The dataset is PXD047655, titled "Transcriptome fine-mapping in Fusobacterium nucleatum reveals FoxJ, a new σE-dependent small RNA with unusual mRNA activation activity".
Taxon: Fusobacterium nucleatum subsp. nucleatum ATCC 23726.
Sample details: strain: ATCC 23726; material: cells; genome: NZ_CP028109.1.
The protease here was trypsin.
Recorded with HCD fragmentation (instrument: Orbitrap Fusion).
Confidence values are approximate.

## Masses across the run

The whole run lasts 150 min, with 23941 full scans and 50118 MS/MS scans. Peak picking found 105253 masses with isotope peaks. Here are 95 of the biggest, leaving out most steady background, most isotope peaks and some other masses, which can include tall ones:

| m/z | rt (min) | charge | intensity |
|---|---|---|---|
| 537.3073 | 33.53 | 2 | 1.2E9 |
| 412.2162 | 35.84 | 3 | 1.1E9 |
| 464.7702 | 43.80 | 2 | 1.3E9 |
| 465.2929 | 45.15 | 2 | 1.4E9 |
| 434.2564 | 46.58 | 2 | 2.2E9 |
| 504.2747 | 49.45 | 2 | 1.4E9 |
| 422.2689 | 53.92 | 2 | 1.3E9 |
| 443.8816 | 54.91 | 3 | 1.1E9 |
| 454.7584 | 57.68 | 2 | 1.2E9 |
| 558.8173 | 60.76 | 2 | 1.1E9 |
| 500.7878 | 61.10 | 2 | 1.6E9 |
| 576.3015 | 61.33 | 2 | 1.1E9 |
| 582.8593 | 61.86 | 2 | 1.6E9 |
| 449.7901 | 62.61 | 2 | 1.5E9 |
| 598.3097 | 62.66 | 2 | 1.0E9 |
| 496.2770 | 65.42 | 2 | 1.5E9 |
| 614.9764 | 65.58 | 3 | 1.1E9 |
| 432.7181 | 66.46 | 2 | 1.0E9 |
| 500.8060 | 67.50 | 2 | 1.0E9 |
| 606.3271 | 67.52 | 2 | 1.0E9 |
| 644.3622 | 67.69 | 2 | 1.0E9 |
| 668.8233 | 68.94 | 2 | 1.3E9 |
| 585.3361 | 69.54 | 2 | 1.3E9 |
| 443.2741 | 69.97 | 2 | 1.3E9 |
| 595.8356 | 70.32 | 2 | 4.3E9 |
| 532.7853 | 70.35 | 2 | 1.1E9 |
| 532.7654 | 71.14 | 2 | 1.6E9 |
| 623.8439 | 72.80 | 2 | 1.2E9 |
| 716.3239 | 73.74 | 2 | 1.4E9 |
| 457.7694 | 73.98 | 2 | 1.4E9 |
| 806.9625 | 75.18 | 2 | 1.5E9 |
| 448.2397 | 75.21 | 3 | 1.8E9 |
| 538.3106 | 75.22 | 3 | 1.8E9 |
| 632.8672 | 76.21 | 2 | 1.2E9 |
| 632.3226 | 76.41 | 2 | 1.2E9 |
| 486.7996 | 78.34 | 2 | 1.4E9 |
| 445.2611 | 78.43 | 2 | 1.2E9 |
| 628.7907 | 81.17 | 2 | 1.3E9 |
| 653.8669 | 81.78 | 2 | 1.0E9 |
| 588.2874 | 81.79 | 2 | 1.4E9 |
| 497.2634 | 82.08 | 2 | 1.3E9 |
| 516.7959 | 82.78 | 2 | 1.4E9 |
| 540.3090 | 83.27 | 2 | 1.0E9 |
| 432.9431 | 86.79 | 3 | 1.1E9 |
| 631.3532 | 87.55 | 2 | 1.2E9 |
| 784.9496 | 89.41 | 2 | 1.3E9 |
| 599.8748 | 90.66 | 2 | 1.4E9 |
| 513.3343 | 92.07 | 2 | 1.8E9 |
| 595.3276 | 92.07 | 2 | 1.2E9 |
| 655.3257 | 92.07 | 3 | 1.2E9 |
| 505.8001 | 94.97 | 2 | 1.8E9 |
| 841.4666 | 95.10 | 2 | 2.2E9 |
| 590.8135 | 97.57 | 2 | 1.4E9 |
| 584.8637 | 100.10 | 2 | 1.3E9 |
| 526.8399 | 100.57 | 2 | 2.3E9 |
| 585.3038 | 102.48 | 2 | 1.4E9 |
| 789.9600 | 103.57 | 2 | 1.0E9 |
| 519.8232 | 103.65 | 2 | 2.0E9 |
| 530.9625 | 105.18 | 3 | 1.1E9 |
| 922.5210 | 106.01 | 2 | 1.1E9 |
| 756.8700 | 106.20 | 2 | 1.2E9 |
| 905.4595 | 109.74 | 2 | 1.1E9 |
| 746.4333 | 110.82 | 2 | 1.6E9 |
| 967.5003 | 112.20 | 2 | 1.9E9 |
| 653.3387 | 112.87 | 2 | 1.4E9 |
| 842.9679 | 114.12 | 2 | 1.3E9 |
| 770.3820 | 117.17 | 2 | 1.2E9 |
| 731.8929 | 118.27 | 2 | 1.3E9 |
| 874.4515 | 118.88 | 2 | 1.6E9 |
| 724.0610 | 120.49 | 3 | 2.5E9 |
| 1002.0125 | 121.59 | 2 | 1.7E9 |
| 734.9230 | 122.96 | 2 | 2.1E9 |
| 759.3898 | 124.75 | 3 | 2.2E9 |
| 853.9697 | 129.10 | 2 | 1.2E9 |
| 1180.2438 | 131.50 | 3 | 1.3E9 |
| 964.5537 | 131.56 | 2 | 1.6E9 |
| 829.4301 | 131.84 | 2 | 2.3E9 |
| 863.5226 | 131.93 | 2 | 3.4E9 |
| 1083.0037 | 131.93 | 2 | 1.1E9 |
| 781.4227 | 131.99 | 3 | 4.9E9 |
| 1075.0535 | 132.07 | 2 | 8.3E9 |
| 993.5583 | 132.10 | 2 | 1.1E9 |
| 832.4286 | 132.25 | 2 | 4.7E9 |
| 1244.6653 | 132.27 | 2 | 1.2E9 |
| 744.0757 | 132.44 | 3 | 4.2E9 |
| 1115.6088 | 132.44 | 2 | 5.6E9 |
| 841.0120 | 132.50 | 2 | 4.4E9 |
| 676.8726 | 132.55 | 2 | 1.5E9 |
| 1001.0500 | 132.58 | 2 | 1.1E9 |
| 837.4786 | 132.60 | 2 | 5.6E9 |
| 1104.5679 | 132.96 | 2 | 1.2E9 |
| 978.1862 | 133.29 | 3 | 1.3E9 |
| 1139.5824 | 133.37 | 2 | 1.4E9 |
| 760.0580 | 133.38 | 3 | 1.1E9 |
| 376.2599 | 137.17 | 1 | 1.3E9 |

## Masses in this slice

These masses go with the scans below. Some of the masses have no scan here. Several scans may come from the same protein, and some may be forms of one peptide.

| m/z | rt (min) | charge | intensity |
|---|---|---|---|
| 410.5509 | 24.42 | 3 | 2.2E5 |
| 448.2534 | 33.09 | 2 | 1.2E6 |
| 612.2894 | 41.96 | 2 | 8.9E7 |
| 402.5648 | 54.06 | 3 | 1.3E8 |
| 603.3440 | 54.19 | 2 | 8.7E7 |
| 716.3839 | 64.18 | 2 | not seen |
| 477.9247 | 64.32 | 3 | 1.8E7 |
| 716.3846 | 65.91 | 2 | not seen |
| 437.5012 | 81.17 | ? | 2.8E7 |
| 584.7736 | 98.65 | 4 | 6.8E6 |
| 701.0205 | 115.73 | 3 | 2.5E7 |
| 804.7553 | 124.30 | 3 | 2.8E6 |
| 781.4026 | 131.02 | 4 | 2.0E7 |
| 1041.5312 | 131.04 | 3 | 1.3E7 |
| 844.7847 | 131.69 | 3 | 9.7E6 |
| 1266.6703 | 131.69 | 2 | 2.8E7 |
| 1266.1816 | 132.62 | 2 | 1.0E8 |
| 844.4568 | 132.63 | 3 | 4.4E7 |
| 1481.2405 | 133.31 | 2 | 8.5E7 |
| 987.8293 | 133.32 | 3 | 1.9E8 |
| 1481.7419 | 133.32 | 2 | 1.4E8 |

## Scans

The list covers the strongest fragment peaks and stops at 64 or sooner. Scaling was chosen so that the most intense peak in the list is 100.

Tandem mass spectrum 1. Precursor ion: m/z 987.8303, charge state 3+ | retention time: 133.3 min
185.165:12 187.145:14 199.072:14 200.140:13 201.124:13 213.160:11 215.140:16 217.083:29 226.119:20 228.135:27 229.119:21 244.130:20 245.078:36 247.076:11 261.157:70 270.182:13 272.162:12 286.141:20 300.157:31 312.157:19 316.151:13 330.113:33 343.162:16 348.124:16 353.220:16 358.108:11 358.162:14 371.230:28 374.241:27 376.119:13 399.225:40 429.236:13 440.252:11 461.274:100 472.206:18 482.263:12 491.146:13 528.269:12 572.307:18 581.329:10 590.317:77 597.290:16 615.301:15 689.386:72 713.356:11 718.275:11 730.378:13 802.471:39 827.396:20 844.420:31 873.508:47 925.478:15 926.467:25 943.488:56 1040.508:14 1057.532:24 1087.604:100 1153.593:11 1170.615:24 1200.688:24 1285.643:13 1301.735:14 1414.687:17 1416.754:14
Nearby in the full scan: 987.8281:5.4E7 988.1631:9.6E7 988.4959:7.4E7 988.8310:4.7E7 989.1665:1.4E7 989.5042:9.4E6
Sequence: VGLTSSANNVNLDEMDTLVDALVESLNK (very strong, 98%)
From: Metallo-beta-lactamase domain protein (HMPREF0397_1186, D5RDA1)
Interpreted peaks: 261.157 [y2]; 374.241 [y3]; 461.274 [y4]; 590.317 [y5]; 689.386 [y6]; 802.471 [y7]; 873.508 [y8]; 1087.604 [y10]; 1200.688 [y11]; 1301.735 [y12]; 1416.754 [y13]; 270.182 [b3]; 371.230 [b4]; 730.378 [b8]; 844.420 [b9]; 943.488 [b10]; 1057.532 [b11]; 1170.615 [b12]; 1285.643 [b13]; 1414.687 [b14]; 244.130 [y2-NH3]; 572.307 [y5-H2O]; 353.220 [b4-H2O]; 440.252 [b5-H2O]; 713.356 [b8-NH3]; 827.396 [b9-NH3]; 925.478 [b10-H2O]; 926.467 [b10-NH3]; 1040.508 [b11-NH3]; 1153.593 [b12-NH3]; 185.165 [int LV-CO]; 187.145 [int LT-CO]; 199.072 [int DT-H2O]; 200.140 [int NL-CO]; 201.124 [int SL]; 213.160 [int LV]; 215.140 [int LT]; 217.083 [int DT]; 228.135 [int NL]; 229.119 [int LD]; 245.078 [int DE]; 247.076 [int MD]; 272.162 [int GLT]; 286.141 [int VDA]; 300.157 [int DAL]; 316.151 [int VES]; 330.113 [int MDT-H2O]; 343.162 [int NLD]; 348.124 [int MDT]; 358.108 [int DEM-H2O]; 358.162 [int LDE]; 376.119 [int DEM]; 399.225 [int LVDA]; 429.236 [int DTLV]; 472.206 [int NLDE]; 491.146 [int DEMD]

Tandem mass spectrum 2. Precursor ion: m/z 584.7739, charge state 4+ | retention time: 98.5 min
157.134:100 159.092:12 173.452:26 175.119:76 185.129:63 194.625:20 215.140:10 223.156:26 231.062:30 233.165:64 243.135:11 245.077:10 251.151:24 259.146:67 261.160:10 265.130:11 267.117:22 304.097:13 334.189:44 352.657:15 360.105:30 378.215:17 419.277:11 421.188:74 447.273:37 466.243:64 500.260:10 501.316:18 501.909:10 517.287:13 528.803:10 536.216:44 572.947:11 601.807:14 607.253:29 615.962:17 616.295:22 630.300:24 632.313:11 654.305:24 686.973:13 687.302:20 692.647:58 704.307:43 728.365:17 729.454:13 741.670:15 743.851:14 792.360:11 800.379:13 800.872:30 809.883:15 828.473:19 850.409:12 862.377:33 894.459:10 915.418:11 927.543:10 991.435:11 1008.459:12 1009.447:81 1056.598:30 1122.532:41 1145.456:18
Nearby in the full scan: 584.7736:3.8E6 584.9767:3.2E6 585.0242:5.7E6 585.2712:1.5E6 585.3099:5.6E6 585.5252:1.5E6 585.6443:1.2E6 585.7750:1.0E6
Sequence: LFNDEVN(+0.98)WDRDWLDEGRR (moderate, 80%); else LFN(+0.98)DEVNWDRDWLDEGRR (very weak, 10%)
The doubt is over which residue is modified.
From: Metallo-beta-lactamase domain protein (HMPREF0397_1186, D5RDA1)
Interpreted peaks for the leading candidate: 175.119 [y1]; 194.625 [y3^2]; 517.287 [y4]; 259.146 [y4^2]; 632.313 [y5]; 466.243 [y7^2]; 601.807 [y9^2]; 501.909 [y11^3]; 616.295 [y14^3]; 692.647 [y16^3]; 741.670 [y17^3]; 261.160 [b2]; 500.260 [y4-NH3]; 728.365 [y6-NH3]; 743.851 [y11-NH3^2]; 800.872 [y12-H2O^2]; 850.409 [y13-H2O^2]; 915.418 [y14-NH3^2]; 233.165 [a2]; 159.092 [imm W]

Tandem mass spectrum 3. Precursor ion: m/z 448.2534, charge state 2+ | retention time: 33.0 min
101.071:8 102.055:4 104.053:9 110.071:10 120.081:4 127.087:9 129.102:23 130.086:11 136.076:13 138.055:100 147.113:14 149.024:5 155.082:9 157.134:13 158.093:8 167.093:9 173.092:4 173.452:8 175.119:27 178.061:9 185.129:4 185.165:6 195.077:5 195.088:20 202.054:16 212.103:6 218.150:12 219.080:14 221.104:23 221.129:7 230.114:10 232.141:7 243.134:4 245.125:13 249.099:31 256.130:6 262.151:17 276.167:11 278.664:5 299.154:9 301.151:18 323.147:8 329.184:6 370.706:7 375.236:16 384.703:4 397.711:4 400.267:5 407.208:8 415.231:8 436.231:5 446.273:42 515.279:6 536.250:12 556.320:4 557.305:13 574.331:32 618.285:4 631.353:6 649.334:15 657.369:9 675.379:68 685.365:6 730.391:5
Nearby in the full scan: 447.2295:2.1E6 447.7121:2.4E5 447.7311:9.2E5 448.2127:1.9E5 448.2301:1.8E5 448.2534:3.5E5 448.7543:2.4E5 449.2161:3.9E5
Sequence: GHQLIEAK (moderate, 70%); else something else (very weak, 30%)
From: Metallo-beta-lactamase domain protein (HMPREF0397_1186, D5RDA1), if the peptide is right
Interpreted peaks: 147.113 [y1]; 218.150 [y2]; 195.088 [b2]; 323.147 [b3]; 436.231 [b4]; 129.102 [y1-H2O]; 130.086 [y1-NH3]; 329.184 [y3-H2O]; 167.093 [a2]; 101.071 [imm Q]; 102.055 [imm E]; 110.071 [imm H]

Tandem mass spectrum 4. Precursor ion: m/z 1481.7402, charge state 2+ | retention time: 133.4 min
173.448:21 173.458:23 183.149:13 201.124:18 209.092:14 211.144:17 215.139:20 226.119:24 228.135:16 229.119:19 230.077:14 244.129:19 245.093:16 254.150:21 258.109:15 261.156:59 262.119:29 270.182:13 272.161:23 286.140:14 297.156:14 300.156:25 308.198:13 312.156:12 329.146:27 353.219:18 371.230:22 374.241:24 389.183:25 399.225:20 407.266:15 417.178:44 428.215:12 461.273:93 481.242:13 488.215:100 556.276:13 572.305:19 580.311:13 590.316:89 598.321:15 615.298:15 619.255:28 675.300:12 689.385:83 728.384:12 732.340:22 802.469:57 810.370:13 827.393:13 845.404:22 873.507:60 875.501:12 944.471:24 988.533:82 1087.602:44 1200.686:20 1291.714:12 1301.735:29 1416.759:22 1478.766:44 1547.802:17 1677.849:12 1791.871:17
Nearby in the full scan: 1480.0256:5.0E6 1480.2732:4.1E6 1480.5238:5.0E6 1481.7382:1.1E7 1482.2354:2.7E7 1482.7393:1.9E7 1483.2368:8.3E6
Compared with scan 1, this peptide measures about 1.00 Da heavier. The peaks in common include scan 1's y5, y6, y7, y8, y10, y11, y12 and y13. Shifted by that mass: that scan's b9 to 845.404, b10 to 944.471.
Sequence: VGLTSSANN(+0.98)VNLDEMDTLVDALVESLNK (weak, 60%); else VGLTSSAN(+0.98)NVNLDEMDTLVDALVESLNK (very weak, 30%); else VGLTSSANNVNLDEMDTLVDALVESLNK as its M+1 isotope (very weak, 5%)
From: Metallo-beta-lactamase domain protein (HMPREF0397_1186, D5RDA1)
Interpreted peaks for the leading candidate: 261.156 [y2]; 374.241 [y3]; 461.273 [y4]; 590.316 [y5]; 689.385 [y6]; 802.469 [y7]; 873.507 [y8]; 988.533 [y9]; 1087.602 [y10]; 1200.686 [y11]; 1301.735 [y12]; 1416.759 [y13]; 1547.802 [y14]; 1791.871 [y16]; 270.182 [b3]; 371.230 [b4]; 845.404 [b9]; 944.471 [b10]; 244.129 [y2-NH3]; 572.305 [y5-H2O]; 353.219 [b4-H2O]; 598.321 [b7-H2O]; 827.393 [b9-H2O]; 201.124 [int SL]; 215.139 [int LT]; 228.135 [int NL]; 229.119 [int LD]; 230.077 [int NN(+0.98)]; 254.150 [int GLT-H2O]; 272.161 [int GLT]; 286.140 [int VDA]; 300.156 [int DAL]; 329.146 [int NN(+0.98)V]; 399.225 [int LVDA]

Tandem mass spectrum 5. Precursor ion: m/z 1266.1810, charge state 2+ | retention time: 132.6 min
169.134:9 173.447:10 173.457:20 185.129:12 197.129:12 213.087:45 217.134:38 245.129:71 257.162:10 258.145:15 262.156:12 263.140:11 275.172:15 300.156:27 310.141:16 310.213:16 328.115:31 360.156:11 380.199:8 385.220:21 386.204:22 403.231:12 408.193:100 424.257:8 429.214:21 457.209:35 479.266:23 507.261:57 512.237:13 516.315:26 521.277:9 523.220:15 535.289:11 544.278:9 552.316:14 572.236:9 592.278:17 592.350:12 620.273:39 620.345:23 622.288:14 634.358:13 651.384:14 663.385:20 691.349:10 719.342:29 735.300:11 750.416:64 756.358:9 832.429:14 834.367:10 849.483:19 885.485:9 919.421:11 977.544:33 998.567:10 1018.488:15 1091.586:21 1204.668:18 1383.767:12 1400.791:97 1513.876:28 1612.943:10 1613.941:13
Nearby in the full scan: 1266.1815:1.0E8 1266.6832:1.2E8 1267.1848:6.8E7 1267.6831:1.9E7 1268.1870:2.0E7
Sequence: LADPDPFYVLPVLNGAVSFLQQK (very strong, 99%)
From: Membrane protein insertase YidC (yidC, Q8RHA4)
Interpreted peaks: 275.172 [y2]; 403.231 [y3]; 516.315 [y4]; 663.385 [y5]; 750.416 [y6]; 849.483 [y7]; 977.544 [y9]; 1091.586 [y10]; 1204.668 [y11]; 1400.791 [y13]; 1513.876 [y14]; 1612.943 [y15]; 185.129 [b2]; 300.156 [b3]; 512.237 [b5]; 756.358 [b7]; 919.421 [b8]; 1018.488 [b9]; 257.162 [y2-H2O]; 258.145 [y2-NH3]; 385.220 [y3-H2O]; 386.204 [y3-NH3]; 1383.767 [y13-NH3]; 310.141 [int PDP]; 310.213 [int VLP]; 328.115 [int DPD]; 360.156 [int DPF]; 408.193 [int PFY]; 424.257 [int PVLN]; 457.209 [int PDPF]; 507.261 [int PFYV]; 523.220 [int DPFY]; 552.316 [int PVLNGA]; 620.273 [int PDPFY]; 620.345 [int PFYVL]; 719.342 [int PDPFYV]; 1613.941 [y15 13C]

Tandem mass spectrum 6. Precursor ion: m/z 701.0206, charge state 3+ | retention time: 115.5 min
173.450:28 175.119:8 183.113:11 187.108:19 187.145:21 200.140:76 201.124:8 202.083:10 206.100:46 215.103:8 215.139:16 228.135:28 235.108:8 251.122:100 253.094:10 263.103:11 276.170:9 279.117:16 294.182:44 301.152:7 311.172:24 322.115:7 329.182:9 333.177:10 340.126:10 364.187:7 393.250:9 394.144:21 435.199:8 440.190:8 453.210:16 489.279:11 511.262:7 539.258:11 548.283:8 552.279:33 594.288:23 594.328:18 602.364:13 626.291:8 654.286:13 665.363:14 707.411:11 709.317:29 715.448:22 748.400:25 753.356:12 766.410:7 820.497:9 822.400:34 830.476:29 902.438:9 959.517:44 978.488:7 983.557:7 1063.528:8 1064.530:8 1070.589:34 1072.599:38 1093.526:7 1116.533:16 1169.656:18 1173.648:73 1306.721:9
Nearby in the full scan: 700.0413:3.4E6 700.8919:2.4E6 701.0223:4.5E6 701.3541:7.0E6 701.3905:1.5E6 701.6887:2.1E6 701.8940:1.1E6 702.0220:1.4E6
Sequence: MFDVSNTHVSYLISNVFK (very strong, 99%)
From: Metallo-beta-lactamase domain protein (HMPREF0397_1186, D5RDA1)
Interpreted peaks: 294.182 [y2]; 393.250 [y3]; 594.328 [y5]; 707.411 [y6]; 820.497 [y7]; 983.557 [y8]; 1070.589 [y9]; 1169.656 [y10]; 1306.721 [y11]; 279.117 [b2]; 394.144 [b3]; 276.170 [y2-H2O]; 251.122 [a2]; 301.152 [int VSN]; 364.187 [int SYL]; 440.190 [int SNTH]
Likely co-fragmented peptide: DHSIVITLEDGVLDGGFGEK (3+), giving 253.094 [b2]; 333.177 [y3]; 340.126 [b3]; 453.210 [b4]; 552.279 [b5]; 594.288 [y6]; 665.363 [b6]; 709.317 [y7]; 766.410 [b7]; 822.400 [y8]; 978.488 [y10]; 1093.526 [y11]

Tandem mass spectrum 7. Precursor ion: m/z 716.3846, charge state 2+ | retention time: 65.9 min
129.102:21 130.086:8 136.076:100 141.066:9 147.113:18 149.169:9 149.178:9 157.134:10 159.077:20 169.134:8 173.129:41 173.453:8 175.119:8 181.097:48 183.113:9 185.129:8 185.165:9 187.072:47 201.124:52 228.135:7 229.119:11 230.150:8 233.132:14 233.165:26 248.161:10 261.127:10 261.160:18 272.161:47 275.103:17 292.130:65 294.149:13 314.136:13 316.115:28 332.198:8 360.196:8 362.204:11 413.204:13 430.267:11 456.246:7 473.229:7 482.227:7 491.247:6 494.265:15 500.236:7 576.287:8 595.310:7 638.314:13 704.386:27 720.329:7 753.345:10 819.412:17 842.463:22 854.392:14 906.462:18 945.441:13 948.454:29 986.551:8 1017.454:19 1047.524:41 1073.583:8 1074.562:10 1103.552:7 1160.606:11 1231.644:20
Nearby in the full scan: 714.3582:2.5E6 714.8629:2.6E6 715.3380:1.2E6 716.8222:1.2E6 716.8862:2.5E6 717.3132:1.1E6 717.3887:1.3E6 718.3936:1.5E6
Sequence: TVAIVEN(+0.98)GSWARK (very strong, 99%)
From: Metallo-beta-lactamase domain protein (HMPREF0397_1186, D5RDA1)
Interpreted peaks: 147.113 [y1]; 704.386 [y6]; 819.412 [y7]; 948.454 [y8]; 1047.524 [y9]; 1160.606 [y10]; 1231.644 [y11]; 201.124 [b2]; 272.161 [b3]; 129.102 [y1-H2O]; 130.086 [y1-NH3]; 183.113 [b2-H2O]; 173.129 [a2]

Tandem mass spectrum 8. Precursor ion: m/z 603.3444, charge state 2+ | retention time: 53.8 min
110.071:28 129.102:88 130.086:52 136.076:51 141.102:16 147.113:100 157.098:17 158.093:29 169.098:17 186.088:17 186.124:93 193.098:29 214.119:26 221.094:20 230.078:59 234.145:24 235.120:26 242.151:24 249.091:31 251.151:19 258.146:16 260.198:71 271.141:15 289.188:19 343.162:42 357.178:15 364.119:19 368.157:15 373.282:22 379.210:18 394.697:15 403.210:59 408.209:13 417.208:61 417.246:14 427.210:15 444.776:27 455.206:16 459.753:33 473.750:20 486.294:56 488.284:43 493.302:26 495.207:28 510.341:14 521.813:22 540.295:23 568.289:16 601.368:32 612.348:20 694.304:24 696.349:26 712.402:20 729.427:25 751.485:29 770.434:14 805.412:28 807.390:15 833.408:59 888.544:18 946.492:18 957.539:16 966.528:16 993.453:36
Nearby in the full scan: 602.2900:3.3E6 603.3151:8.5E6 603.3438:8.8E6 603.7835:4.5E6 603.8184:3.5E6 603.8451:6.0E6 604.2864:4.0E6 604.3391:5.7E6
Sequence: YGPHIQHLLK (very strong, 99%)
From: Metallo-beta-lactamase domain protein (HMPREF0397_1186, D5RDA1)
Interpreted peaks: 147.113 [y1]; 260.198 [y2]; 373.282 [y3]; 510.341 [y4]; 751.485 [y6]; 888.544 [y7]; 444.776 [y7^2]; 493.302 [y8^2]; 521.813 [y9^2]; 221.094 [b2]; 455.206 [b4]; 568.289 [b5]; 696.349 [b6]; 833.408 [b7]; 417.208 [b7^2]; 946.492 [b8]; 473.750 [b8^2]; 129.102 [y1-H2O]; 130.086 [y1-NH3]; 193.098 [a2]; 427.210 [a4]; 540.295 [a5]; 805.412 [a7]; 379.210 [int HIQ]; 110.071 [imm H]; 136.076 [imm Y]
Likely co-fragmented peptide: M(+15.99)TDIQIAQAAK (2+), giving 249.091 [b2]; 289.188 [y3]; 364.119 [b3]; 417.246 [y4]; 488.284 [y5]; 601.368 [y6]; 729.427 [y7]; 957.539 [y9]

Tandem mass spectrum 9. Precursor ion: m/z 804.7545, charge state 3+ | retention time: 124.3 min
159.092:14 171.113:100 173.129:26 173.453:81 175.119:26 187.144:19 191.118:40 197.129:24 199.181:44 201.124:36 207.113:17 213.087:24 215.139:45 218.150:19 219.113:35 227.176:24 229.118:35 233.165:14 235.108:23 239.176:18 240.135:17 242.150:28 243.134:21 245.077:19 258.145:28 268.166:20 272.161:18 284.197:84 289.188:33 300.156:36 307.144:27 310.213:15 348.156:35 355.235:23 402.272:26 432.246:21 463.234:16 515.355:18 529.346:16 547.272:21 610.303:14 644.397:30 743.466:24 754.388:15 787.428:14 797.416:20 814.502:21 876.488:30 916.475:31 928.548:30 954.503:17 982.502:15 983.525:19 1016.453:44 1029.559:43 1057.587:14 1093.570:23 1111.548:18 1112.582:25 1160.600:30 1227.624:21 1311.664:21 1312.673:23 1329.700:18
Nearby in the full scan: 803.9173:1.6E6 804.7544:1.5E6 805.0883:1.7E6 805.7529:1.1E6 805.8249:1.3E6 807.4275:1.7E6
Sequence: GILIAYASMYGNTENAVEILAAK (very strong, 99%)
From: Metallo-beta-lactamase domain protein (HMPREF0397_1186, D5RDA1)
Interpreted peaks: 218.150 [y2]; 289.188 [y3]; 402.272 [y4]; 515.355 [y5]; 644.397 [y6]; 743.466 [y7]; 814.502 [y8]; 928.548 [y9]; 1057.587 [y10]; 1329.700 [y13]; 171.113 [b2]; 284.197 [b3]; 201.124 [y2-NH3]; 272.161 [y3-NH3]; 1312.673 [y13-NH3]; 300.156 [int AVE]

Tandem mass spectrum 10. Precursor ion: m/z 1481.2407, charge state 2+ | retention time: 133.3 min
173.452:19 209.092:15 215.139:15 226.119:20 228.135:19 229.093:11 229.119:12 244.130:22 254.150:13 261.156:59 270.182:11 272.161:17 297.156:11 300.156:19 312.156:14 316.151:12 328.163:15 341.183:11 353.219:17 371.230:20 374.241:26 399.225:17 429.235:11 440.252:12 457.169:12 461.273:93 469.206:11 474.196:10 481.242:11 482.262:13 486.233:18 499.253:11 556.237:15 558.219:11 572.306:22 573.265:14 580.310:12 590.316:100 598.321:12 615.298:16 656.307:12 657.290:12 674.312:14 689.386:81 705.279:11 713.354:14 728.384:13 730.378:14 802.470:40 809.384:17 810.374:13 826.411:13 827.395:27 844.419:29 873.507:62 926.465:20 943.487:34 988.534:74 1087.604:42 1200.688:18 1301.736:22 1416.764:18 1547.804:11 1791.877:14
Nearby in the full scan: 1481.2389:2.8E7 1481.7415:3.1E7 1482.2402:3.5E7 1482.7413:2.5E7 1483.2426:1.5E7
Same neutral mass as scan 1, in a different charge state and at about the same time. The peaks in common include that scan's y5, y6, y7, y8, y10, y11, y12 and y13.
Sequence: VGLTSSANNVNLDEMDTLVDALVESLNK (very strong, 99%)
From: Metallo-beta-lactamase domain protein (HMPREF0397_1186, D5RDA1)
Interpreted peaks: 261.156 [y2]; 374.241 [y3]; 461.273 [y4]; 590.316 [y5]; 689.386 [y6]; 802.470 [y7]; 873.507 [y8]; 988.534 [y9]; 1087.604 [y10]; 1200.688 [y11]; 1301.736 [y12]; 1416.764 [y13]; 1547.804 [y14]; 1791.877 [y16]; 270.182 [b3]; 371.230 [b4]; 730.378 [b8]; 844.419 [b9]; 943.487 [b10]; 244.130 [y2-NH3]; 572.306 [y5-H2O]; 353.219 [b4-H2O]; 440.252 [b5-H2O]; 598.321 [b7-H2O]; 713.354 [b8-NH3]; 826.411 [b9-H2O]; 827.395 [b9-NH3]; 926.465 [b10-NH3]; 215.139 [int LT]; 228.135 [int NL]; 229.093 [int NN]; 229.119 [int LD]; 254.150 [int GLT-H2O]; 272.161 [int GLT]; 300.156 [int DAL]; 316.151 [int VES]; 328.163 [int NNV]; 399.225 [int LVDA]; 429.235 [int DTLV]

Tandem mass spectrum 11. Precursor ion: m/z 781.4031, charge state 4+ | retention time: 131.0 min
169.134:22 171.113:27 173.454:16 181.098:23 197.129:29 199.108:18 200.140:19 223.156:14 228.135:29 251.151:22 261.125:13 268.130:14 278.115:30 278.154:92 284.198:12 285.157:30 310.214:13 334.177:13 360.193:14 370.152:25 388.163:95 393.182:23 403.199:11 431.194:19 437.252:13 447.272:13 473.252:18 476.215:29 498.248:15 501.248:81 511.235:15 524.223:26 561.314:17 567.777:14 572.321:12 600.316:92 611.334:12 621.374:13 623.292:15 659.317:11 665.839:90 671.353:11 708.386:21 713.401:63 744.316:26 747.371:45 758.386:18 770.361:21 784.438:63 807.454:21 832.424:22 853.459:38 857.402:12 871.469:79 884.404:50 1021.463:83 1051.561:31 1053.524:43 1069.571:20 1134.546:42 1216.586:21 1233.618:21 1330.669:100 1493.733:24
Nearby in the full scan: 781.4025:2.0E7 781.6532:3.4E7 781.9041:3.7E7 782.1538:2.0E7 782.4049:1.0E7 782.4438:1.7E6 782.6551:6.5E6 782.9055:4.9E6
Sequence: YSHIVIASPTYNLGIYPVIHNFVMDMK (weak, 50%); else YSHLVIASPTYNLGIYPVIHNFVMDMK (weak, 50%)
The sequence fits with Ile and with Leu.
From: Metallo-beta-lactamase domain protein (HMPREF0397_1186, D5RDA1)
Interpreted peaks for the leading candidate: 278.154 [y2]; 393.182 [y3]; 524.223 [y4]; 623.292 [y5]; 770.361 [y6]; 884.404 [y7]; 1021.463 [y8]; 511.235 [y8^2]; 1134.546 [y9]; 567.777 [y9^2]; 1233.618 [y10]; 1330.669 [y11]; 665.839 [y11^2]; 1493.733 [y12]; 747.371 [y12^2]; 832.424 [y14^2]; 388.163 [b3]; 501.248 [b4]; 600.316 [b5]; 713.401 [b6]; 784.438 [b7]; 871.469 [b8]; 1069.571 [b10]; 261.125 [y2-NH3]; 1216.586 [y10-NH3]; 370.152 [b3-H2O]; 853.459 [b8-H2O]; 473.252 [a4]; 572.321 [a5]; 169.134 [int PV-CO]; 171.113 [int LG]; 181.098 [int PT-H2O]; 197.129 [int PV]; 199.108 [int PT]; 200.140 [int NL-CO]; 223.156 [int HI-CO]; 228.135 [int NL]; 251.151 [int HI]; 278.115 [int YN]; 284.198 [int VIA]; 285.157 [int NLG]; 310.214 [int PVI]; 334.177 [int GIY]; 360.193 [int YPV]; 437.252 [int SHIV]; 447.272 [int PVIH]; 476.215 [int PTYN]; 498.248 [int HNFV]; 561.314 [int PVIHN]; 708.386 [int PVIHNF]

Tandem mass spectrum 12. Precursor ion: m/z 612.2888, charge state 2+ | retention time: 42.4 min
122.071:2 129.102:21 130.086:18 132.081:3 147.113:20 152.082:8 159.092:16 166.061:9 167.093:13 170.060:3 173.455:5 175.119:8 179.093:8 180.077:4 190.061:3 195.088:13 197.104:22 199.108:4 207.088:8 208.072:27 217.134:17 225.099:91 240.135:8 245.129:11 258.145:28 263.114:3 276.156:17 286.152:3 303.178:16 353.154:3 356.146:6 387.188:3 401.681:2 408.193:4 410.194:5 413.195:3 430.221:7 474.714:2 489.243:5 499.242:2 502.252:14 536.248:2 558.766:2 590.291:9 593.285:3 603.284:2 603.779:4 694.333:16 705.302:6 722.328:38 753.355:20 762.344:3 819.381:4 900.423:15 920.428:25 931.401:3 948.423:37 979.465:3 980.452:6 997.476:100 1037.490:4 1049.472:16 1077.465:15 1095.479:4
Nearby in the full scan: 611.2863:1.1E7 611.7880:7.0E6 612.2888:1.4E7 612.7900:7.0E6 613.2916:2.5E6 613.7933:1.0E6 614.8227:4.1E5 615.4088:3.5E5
Sequence: WSRYEPEEK (very strong, 99%)
From: Metallo-beta-lactamase domain protein (HMPREF0397_1186, D5RDA1)
Interpreted peaks: 147.113 [y1]; 276.156 [y2]; 502.252 [y4]; 1037.490 [y8]; 430.221 [b3]; 593.285 [b4]; 722.328 [b5]; 819.381 [b6]; 410.194 [b6^2]; 948.423 [b7]; 474.714 [b7^2]; 1077.465 [b8]; 129.102 [y1-H2O]; 130.086 [y1-NH3]; 258.145 [y2-H2O]; 387.188 [y3-H2O]; 413.195 [b3-NH3]; 705.302 [b5-NH3]; 353.154 [b5-NH3^2]; 401.681 [b6-NH3^2]; 931.401 [b7-NH3]; 694.333 [a5]; 920.428 [a7]; 1049.472 [a8]; 603.284 [precursor-H2O^2]; 603.779 [precursor-NH3^2]; 356.146 [int EPE]; 536.248 [int SRYE]; 159.092 [imm W]

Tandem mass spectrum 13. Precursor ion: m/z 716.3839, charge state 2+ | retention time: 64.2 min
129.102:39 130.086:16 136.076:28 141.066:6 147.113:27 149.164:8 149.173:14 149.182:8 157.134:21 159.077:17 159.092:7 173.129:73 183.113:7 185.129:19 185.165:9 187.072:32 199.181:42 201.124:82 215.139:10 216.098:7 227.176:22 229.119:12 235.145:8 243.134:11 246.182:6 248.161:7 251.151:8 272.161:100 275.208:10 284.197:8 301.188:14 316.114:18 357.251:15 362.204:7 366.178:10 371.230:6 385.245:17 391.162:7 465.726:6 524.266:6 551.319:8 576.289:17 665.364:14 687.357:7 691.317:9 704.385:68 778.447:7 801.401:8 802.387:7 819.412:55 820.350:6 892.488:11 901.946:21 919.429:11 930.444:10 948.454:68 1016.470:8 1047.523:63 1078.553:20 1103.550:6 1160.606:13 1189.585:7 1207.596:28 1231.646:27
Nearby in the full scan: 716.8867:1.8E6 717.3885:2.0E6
Same precursor as scan 7, but 2 min earlier. The peaks in common include scan 7's b3, y1, y6, y7, y8, y9, y10 and y11.
Sequence: TVAIVEN(+0.98)GSWARK (very strong, 99%)
From: Metallo-beta-lactamase domain protein (HMPREF0397_1186, D5RDA1)
Interpreted peaks: 147.113 [y1]; 704.385 [y6]; 819.412 [y7]; 948.454 [y8]; 1047.523 [y9]; 524.266 [y9^2]; 1160.606 [y10]; 1231.646 [y11]; 201.124 [b2]; 272.161 [b3]; 385.245 [b4]; 129.102 [y1-H2O]; 130.086 [y1-NH3]; 687.357 [y6-NH3]; 801.401 [y7-H2O]; 802.387 [y7-NH3]; 930.444 [y8-H2O]; 465.726 [y8-H2O^2]; 183.113 [b2-H2O]; 173.129 [a2]; 357.251 [a4]; 157.134 [int AI-CO]; 185.129 [int AI]; 229.119 [int VE]; 284.197 [int VAI]; 159.092 [imm W]

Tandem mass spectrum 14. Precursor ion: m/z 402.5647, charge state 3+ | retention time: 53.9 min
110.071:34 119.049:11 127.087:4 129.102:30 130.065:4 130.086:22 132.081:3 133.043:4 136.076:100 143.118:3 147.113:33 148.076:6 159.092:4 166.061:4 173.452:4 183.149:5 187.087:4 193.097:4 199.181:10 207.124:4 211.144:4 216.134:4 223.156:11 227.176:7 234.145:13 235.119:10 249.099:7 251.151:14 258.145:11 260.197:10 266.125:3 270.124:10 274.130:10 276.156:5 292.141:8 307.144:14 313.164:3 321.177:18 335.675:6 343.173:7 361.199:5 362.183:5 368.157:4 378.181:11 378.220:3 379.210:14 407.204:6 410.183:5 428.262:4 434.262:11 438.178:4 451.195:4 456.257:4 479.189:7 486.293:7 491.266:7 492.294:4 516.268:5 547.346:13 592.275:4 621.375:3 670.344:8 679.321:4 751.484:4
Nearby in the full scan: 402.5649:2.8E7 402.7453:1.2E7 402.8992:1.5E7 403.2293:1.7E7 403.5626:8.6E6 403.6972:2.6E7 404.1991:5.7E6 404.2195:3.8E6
The same neutral mass as scan 8, at another charge and at about the same time. Shared peaks include scan 8's y1, y2 and y6.
Sequence: YGPHIQHLLK (strong, 90%)
From: Metallo-beta-lactamase domain protein (HMPREF0397_1186, D5RDA1)
Interpreted peaks: 147.113 [y1]; 260.197 [y2]; 751.484 [y6]; 129.102 [y1-H2O]; 130.086 [y1-NH3]; 621.375 [y5-NH3]; 679.321 [b6-NH3]; 193.097 [a2]; 292.141 [int GPH]; 379.210 [int HIQ]; 492.294 [int IQHL]; 516.268 [int HIQH]; 110.071 [imm H]; 136.076 [imm Y]

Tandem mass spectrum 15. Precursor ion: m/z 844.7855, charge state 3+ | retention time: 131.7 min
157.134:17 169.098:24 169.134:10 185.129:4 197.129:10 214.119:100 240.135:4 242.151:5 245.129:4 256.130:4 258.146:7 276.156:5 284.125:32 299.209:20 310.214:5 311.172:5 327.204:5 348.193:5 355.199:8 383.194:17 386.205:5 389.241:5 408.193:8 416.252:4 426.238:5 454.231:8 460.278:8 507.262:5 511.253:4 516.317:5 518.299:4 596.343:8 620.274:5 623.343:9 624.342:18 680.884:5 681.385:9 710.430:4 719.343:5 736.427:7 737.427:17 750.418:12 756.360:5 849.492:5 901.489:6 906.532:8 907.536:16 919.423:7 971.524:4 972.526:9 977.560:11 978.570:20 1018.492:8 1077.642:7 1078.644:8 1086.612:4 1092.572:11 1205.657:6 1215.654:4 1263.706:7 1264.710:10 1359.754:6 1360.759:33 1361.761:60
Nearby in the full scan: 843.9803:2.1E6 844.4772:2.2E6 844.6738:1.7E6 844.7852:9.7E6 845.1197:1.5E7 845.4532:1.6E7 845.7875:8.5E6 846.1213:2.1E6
Against scan 5, the neutral mass is about 0.99 Da heavier. Shared peaks include scan 5's b2, b7, b8, b9, y4, y6 and y7. Moved by the same mass: that scan's y10 to 1092.572, y11 to 1205.657.
Sequence: LADPDPFYVLPVLN(+0.98)GAVSFLQQK (strong, 90%)
From: Membrane protein insertase YidC (yidC, Q8RHA4)
Interpreted peaks: 516.317 [y4]; 750.418 [y6]; 849.492 [y7]; 1092.572 [y10]; 1205.657 [y11]; 185.129 [b2]; 756.360 [b7]; 919.423 [b8]; 1018.492 [b9]; 258.146 [y2-NH3]; 386.205 [y3-NH3]; 157.134 [a2]

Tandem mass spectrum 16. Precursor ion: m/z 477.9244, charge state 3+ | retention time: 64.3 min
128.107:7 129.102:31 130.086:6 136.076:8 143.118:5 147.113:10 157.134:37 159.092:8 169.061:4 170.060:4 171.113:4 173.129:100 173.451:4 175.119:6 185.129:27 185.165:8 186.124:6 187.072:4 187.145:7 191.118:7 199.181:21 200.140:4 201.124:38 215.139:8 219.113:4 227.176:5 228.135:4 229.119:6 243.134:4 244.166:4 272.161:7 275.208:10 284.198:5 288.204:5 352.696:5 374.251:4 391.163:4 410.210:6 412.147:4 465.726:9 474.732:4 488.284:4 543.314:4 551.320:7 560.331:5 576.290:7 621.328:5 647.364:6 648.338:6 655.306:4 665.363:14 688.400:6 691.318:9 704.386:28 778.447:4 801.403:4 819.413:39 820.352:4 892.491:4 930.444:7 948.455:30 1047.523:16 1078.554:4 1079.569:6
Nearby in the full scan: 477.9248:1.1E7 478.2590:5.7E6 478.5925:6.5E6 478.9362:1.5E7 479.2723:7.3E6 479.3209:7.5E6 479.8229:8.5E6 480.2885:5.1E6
Same neutral mass as scan 13, in a different charge state and at about the same time. The peaks in common include scan 13's b2, b3, y1, y6, y7, y8 and y9.
Sequence: TVAIVEN(+0.98)GSWARK (very strong, 99%)
From: Metallo-beta-lactamase domain protein (HMPREF0397_1186, D5RDA1)
Interpreted peaks: 147.113 [y1]; 374.251 [y3]; 560.331 [y4]; 647.364 [y5]; 704.386 [y6]; 352.696 [y6^2]; 819.413 [y7]; 410.210 [y7^2]; 948.455 [y8]; 474.732 [y8^2]; 1047.523 [y9]; 201.124 [b2]; 272.161 [b3]; 129.102 [y1-H2O]; 130.086 [y1-NH3]; 801.403 [y7-H2O]; 930.444 [y8-H2O]; 465.726 [y8-H2O^2]; 173.129 [a2]; 244.166 [a3]; 143.118 [int VA-CO]; 157.134 [int AI-CO]; 171.113 [int VA]; 185.129 [int AI]; 229.119 [int VE]; 284.198 [int VAI]; 159.092 [imm W]

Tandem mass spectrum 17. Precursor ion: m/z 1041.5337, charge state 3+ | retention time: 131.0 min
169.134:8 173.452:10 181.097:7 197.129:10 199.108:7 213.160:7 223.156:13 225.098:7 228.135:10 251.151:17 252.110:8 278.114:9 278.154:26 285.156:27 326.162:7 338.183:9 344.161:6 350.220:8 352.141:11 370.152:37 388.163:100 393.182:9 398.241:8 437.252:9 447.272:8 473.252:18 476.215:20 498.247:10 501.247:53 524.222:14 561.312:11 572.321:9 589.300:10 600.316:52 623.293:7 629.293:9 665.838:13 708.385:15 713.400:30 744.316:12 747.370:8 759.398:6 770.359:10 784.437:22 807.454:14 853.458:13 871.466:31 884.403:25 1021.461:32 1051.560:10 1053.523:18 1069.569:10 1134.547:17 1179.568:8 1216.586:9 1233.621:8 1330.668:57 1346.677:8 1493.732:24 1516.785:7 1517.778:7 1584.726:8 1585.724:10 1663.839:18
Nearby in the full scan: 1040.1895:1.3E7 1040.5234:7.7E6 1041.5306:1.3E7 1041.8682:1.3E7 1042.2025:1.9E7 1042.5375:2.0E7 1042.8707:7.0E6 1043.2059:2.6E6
Sequence: YSHIVIASPTYNLGIYPVIHNFVMDMK (weak, 50%); else YSHLVIASPTYNLGIYPVIHNFVMDMK (weak, 50%)
The sequence fits with Ile and with Leu.
From: Metallo-beta-lactamase domain protein (HMPREF0397_1186, D5RDA1)
Interpreted peaks for the leading candidate: 278.154 [y2]; 393.182 [y3]; 524.222 [y4]; 623.293 [y5]; 770.359 [y6]; 884.403 [y7]; 1021.461 [y8]; 1134.547 [y9]; 1233.621 [y10]; 1330.668 [y11]; 665.838 [y11^2]; 1493.732 [y12]; 747.370 [y12^2]; 1663.839 [y14]; 388.163 [b3]; 501.247 [b4]; 600.316 [b5]; 713.400 [b6]; 784.437 [b7]; 871.466 [b8]; 1069.569 [b10]; 1346.677 [b12]; 1516.785 [b14]; 1216.586 [y10-NH3]; 370.152 [b3-H2O]; 853.458 [b8-H2O]; 473.252 [a4]; 572.321 [a5]; 169.134 [int PV-CO]; 181.097 [int PT-H2O]; 197.129 [int PV]; 199.108 [int PT]; 213.160 [int IV]; 223.156 [int HI-CO]; 225.098 [int SH]; 228.135 [int NL]; 251.151 [int HI]; 252.110 [int HN]; 278.114 [int YN]; 285.156 [int NLG]; 338.183 [int SHI]; 350.220 [int HIV]; 398.241 [int NLGI]; 437.252 [int SHIV]; 447.272 [int PVIH]; 476.215 [int PTYN]; 498.247 [int HNFV]; 561.312 [int PVIHN]; 589.300 [int PTYNL]; 708.385 [int PVIHNF]; 1517.778 [b14 13C]

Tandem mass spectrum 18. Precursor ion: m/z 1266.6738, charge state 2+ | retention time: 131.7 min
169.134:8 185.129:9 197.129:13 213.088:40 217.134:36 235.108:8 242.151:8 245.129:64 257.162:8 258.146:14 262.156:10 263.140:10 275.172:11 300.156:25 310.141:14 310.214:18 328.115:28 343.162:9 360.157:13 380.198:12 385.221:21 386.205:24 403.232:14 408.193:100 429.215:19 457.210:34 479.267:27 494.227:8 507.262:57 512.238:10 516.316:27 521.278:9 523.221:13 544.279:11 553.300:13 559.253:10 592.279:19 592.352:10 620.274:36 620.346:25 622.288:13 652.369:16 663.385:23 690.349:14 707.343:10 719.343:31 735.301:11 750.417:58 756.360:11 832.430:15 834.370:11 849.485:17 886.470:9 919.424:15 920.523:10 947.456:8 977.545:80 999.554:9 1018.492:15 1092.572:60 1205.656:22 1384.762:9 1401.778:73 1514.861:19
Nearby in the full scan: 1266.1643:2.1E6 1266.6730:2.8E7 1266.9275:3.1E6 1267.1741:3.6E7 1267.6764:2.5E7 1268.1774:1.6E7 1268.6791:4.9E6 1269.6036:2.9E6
The same neutral mass as scan 15, in a different charge state and at about the same time. Recurring here: that scan's b7, b8, b9, y4, y6, y7, y10 and y11.
Sequence: LADPDPFYVLPVLN(+0.98)GAVSFLQQK (very strong, 99%)
From: Membrane protein insertase YidC (yidC, Q8RHA4)
Interpreted peaks: 275.172 [y2]; 403.232 [y3]; 516.316 [y4]; 663.385 [y5]; 750.417 [y6]; 849.485 [y7]; 920.523 [y8]; 977.545 [y9]; 1092.572 [y10]; 1205.656 [y11]; 1401.778 [y13]; 1514.861 [y14]; 185.129 [b2]; 300.156 [b3]; 512.238 [b5]; 756.360 [b7]; 919.424 [b8]; 1018.492 [b9]; 257.162 [y2-H2O]; 258.146 [y2-NH3]; 385.221 [y3-H2O]; 386.205 [y3-NH3]; 1384.762 [y13-NH3]; 494.227 [b5-H2O]; 310.141 [int PDP]; 310.214 [int VLP]; 328.115 [int DPD]; 343.162 [int N(+0.98)GAV]; 360.157 [int DPF]; 408.193 [int PFY]; 457.210 [int PDPF]; 507.262 [int PFYV]; 523.221 [int DPFY]; 553.300 [int PVLN(+0.98)GA]; 620.274 [int PDPFY]; 620.346 [int PFYVL]; 719.343 [int PDPFYV]

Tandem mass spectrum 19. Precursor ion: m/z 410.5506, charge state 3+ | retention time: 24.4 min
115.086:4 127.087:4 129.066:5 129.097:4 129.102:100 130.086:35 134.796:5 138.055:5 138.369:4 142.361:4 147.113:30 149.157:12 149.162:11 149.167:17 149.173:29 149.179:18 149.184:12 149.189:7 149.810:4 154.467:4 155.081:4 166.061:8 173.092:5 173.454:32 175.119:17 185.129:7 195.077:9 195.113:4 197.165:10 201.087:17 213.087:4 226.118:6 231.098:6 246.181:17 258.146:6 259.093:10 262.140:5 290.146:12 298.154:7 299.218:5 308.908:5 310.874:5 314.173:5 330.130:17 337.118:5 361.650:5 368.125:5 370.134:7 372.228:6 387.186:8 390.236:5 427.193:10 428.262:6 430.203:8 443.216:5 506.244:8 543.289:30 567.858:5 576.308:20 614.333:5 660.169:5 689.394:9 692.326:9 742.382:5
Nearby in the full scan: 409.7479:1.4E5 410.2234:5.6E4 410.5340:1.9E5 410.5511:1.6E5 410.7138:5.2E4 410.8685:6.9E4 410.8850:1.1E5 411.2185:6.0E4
Sequence: no reliable match

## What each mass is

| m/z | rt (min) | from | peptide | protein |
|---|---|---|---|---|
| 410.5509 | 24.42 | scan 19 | unknown | - |
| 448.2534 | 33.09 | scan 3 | GHQLIEAK (uncertain) | Metallo-beta-lactamase domain protein (D5RDA1), if the peptide is right |
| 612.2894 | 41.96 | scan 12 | WSRYEPEEK | Metallo-beta-lactamase domain protein (D5RDA1) |
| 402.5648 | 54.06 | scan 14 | YGPHIQHLLK | Metallo-beta-lactamase domain protein (D5RDA1) |
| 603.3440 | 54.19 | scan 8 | YGPHIQHLLK | Metallo-beta-lactamase domain protein (D5RDA1) |
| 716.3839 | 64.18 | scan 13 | TVAIVEN(+0.98)GSWARK | Metallo-beta-lactamase domain protein (D5RDA1) |
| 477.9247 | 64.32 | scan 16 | TVAIVEN(+0.98)GSWARK | Metallo-beta-lactamase domain protein (D5RDA1) |
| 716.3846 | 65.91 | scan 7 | TVAIVEN(+0.98)GSWARK | Metallo-beta-lactamase domain protein (D5RDA1) |
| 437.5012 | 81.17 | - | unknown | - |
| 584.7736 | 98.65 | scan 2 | LFNDEVN(+0.98)WDRDWLDEGRR (site uncertain) | Metallo-beta-lactamase domain protein (D5RDA1) |
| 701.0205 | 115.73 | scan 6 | MFDVSNTHVSYLISNVFK | Metallo-beta-lactamase domain protein (D5RDA1) |
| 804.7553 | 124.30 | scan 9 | GILIAYASMYGNTENAVEILAAK | Metallo-beta-lactamase domain protein (D5RDA1) |
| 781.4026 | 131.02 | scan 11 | YSHIVIASPTYNLGIYPVIHNFVMDMK (I or L uncertain) | Metallo-beta-lactamase domain protein (D5RDA1) |
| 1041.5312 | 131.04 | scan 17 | YSHIVIASPTYNLGIYPVIHNFVMDMK (I or L uncertain) | Metallo-beta-lactamase domain protein (D5RDA1) |
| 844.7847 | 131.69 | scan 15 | LADPDPFYVLPVLN(+0.98)GAVSFLQQK | yidC |
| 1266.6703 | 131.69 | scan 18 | LADPDPFYVLPVLN(+0.98)GAVSFLQQK | yidC |
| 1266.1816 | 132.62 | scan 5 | LADPDPFYVLPVLNGAVSFLQQK | yidC |
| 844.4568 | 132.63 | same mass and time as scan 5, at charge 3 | LADPDPFYVLPVLNGAVSFLQQK | yidC |
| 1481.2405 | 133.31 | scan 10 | VGLTSSANNVNLDEMDTLVDALVESLNK | Metallo-beta-lactamase domain protein (D5RDA1) |
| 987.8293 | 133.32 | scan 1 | VGLTSSANNVNLDEMDTLVDALVESLNK | Metallo-beta-lactamase domain protein (D5RDA1) |
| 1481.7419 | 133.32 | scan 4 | VGLTSSANN(+0.98)VNLDEMDTLVDALVESLNK (modification uncertain) | Metallo-beta-lactamase domain protein (D5RDA1) |

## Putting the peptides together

- Scans 1, 2, 4, 6, 7, 8, 9, 10, 11, 12, 13, 14, 16 and 17: 8 peptides of Metallo-beta-lactamase domain protein (HMPREF0397_1186, D5RDA1). These scans cover residues 180-197, 206-215, 249-280, 291-335, 343-355 and 378-405 of its 405 residues. Scan 3 may belong here too.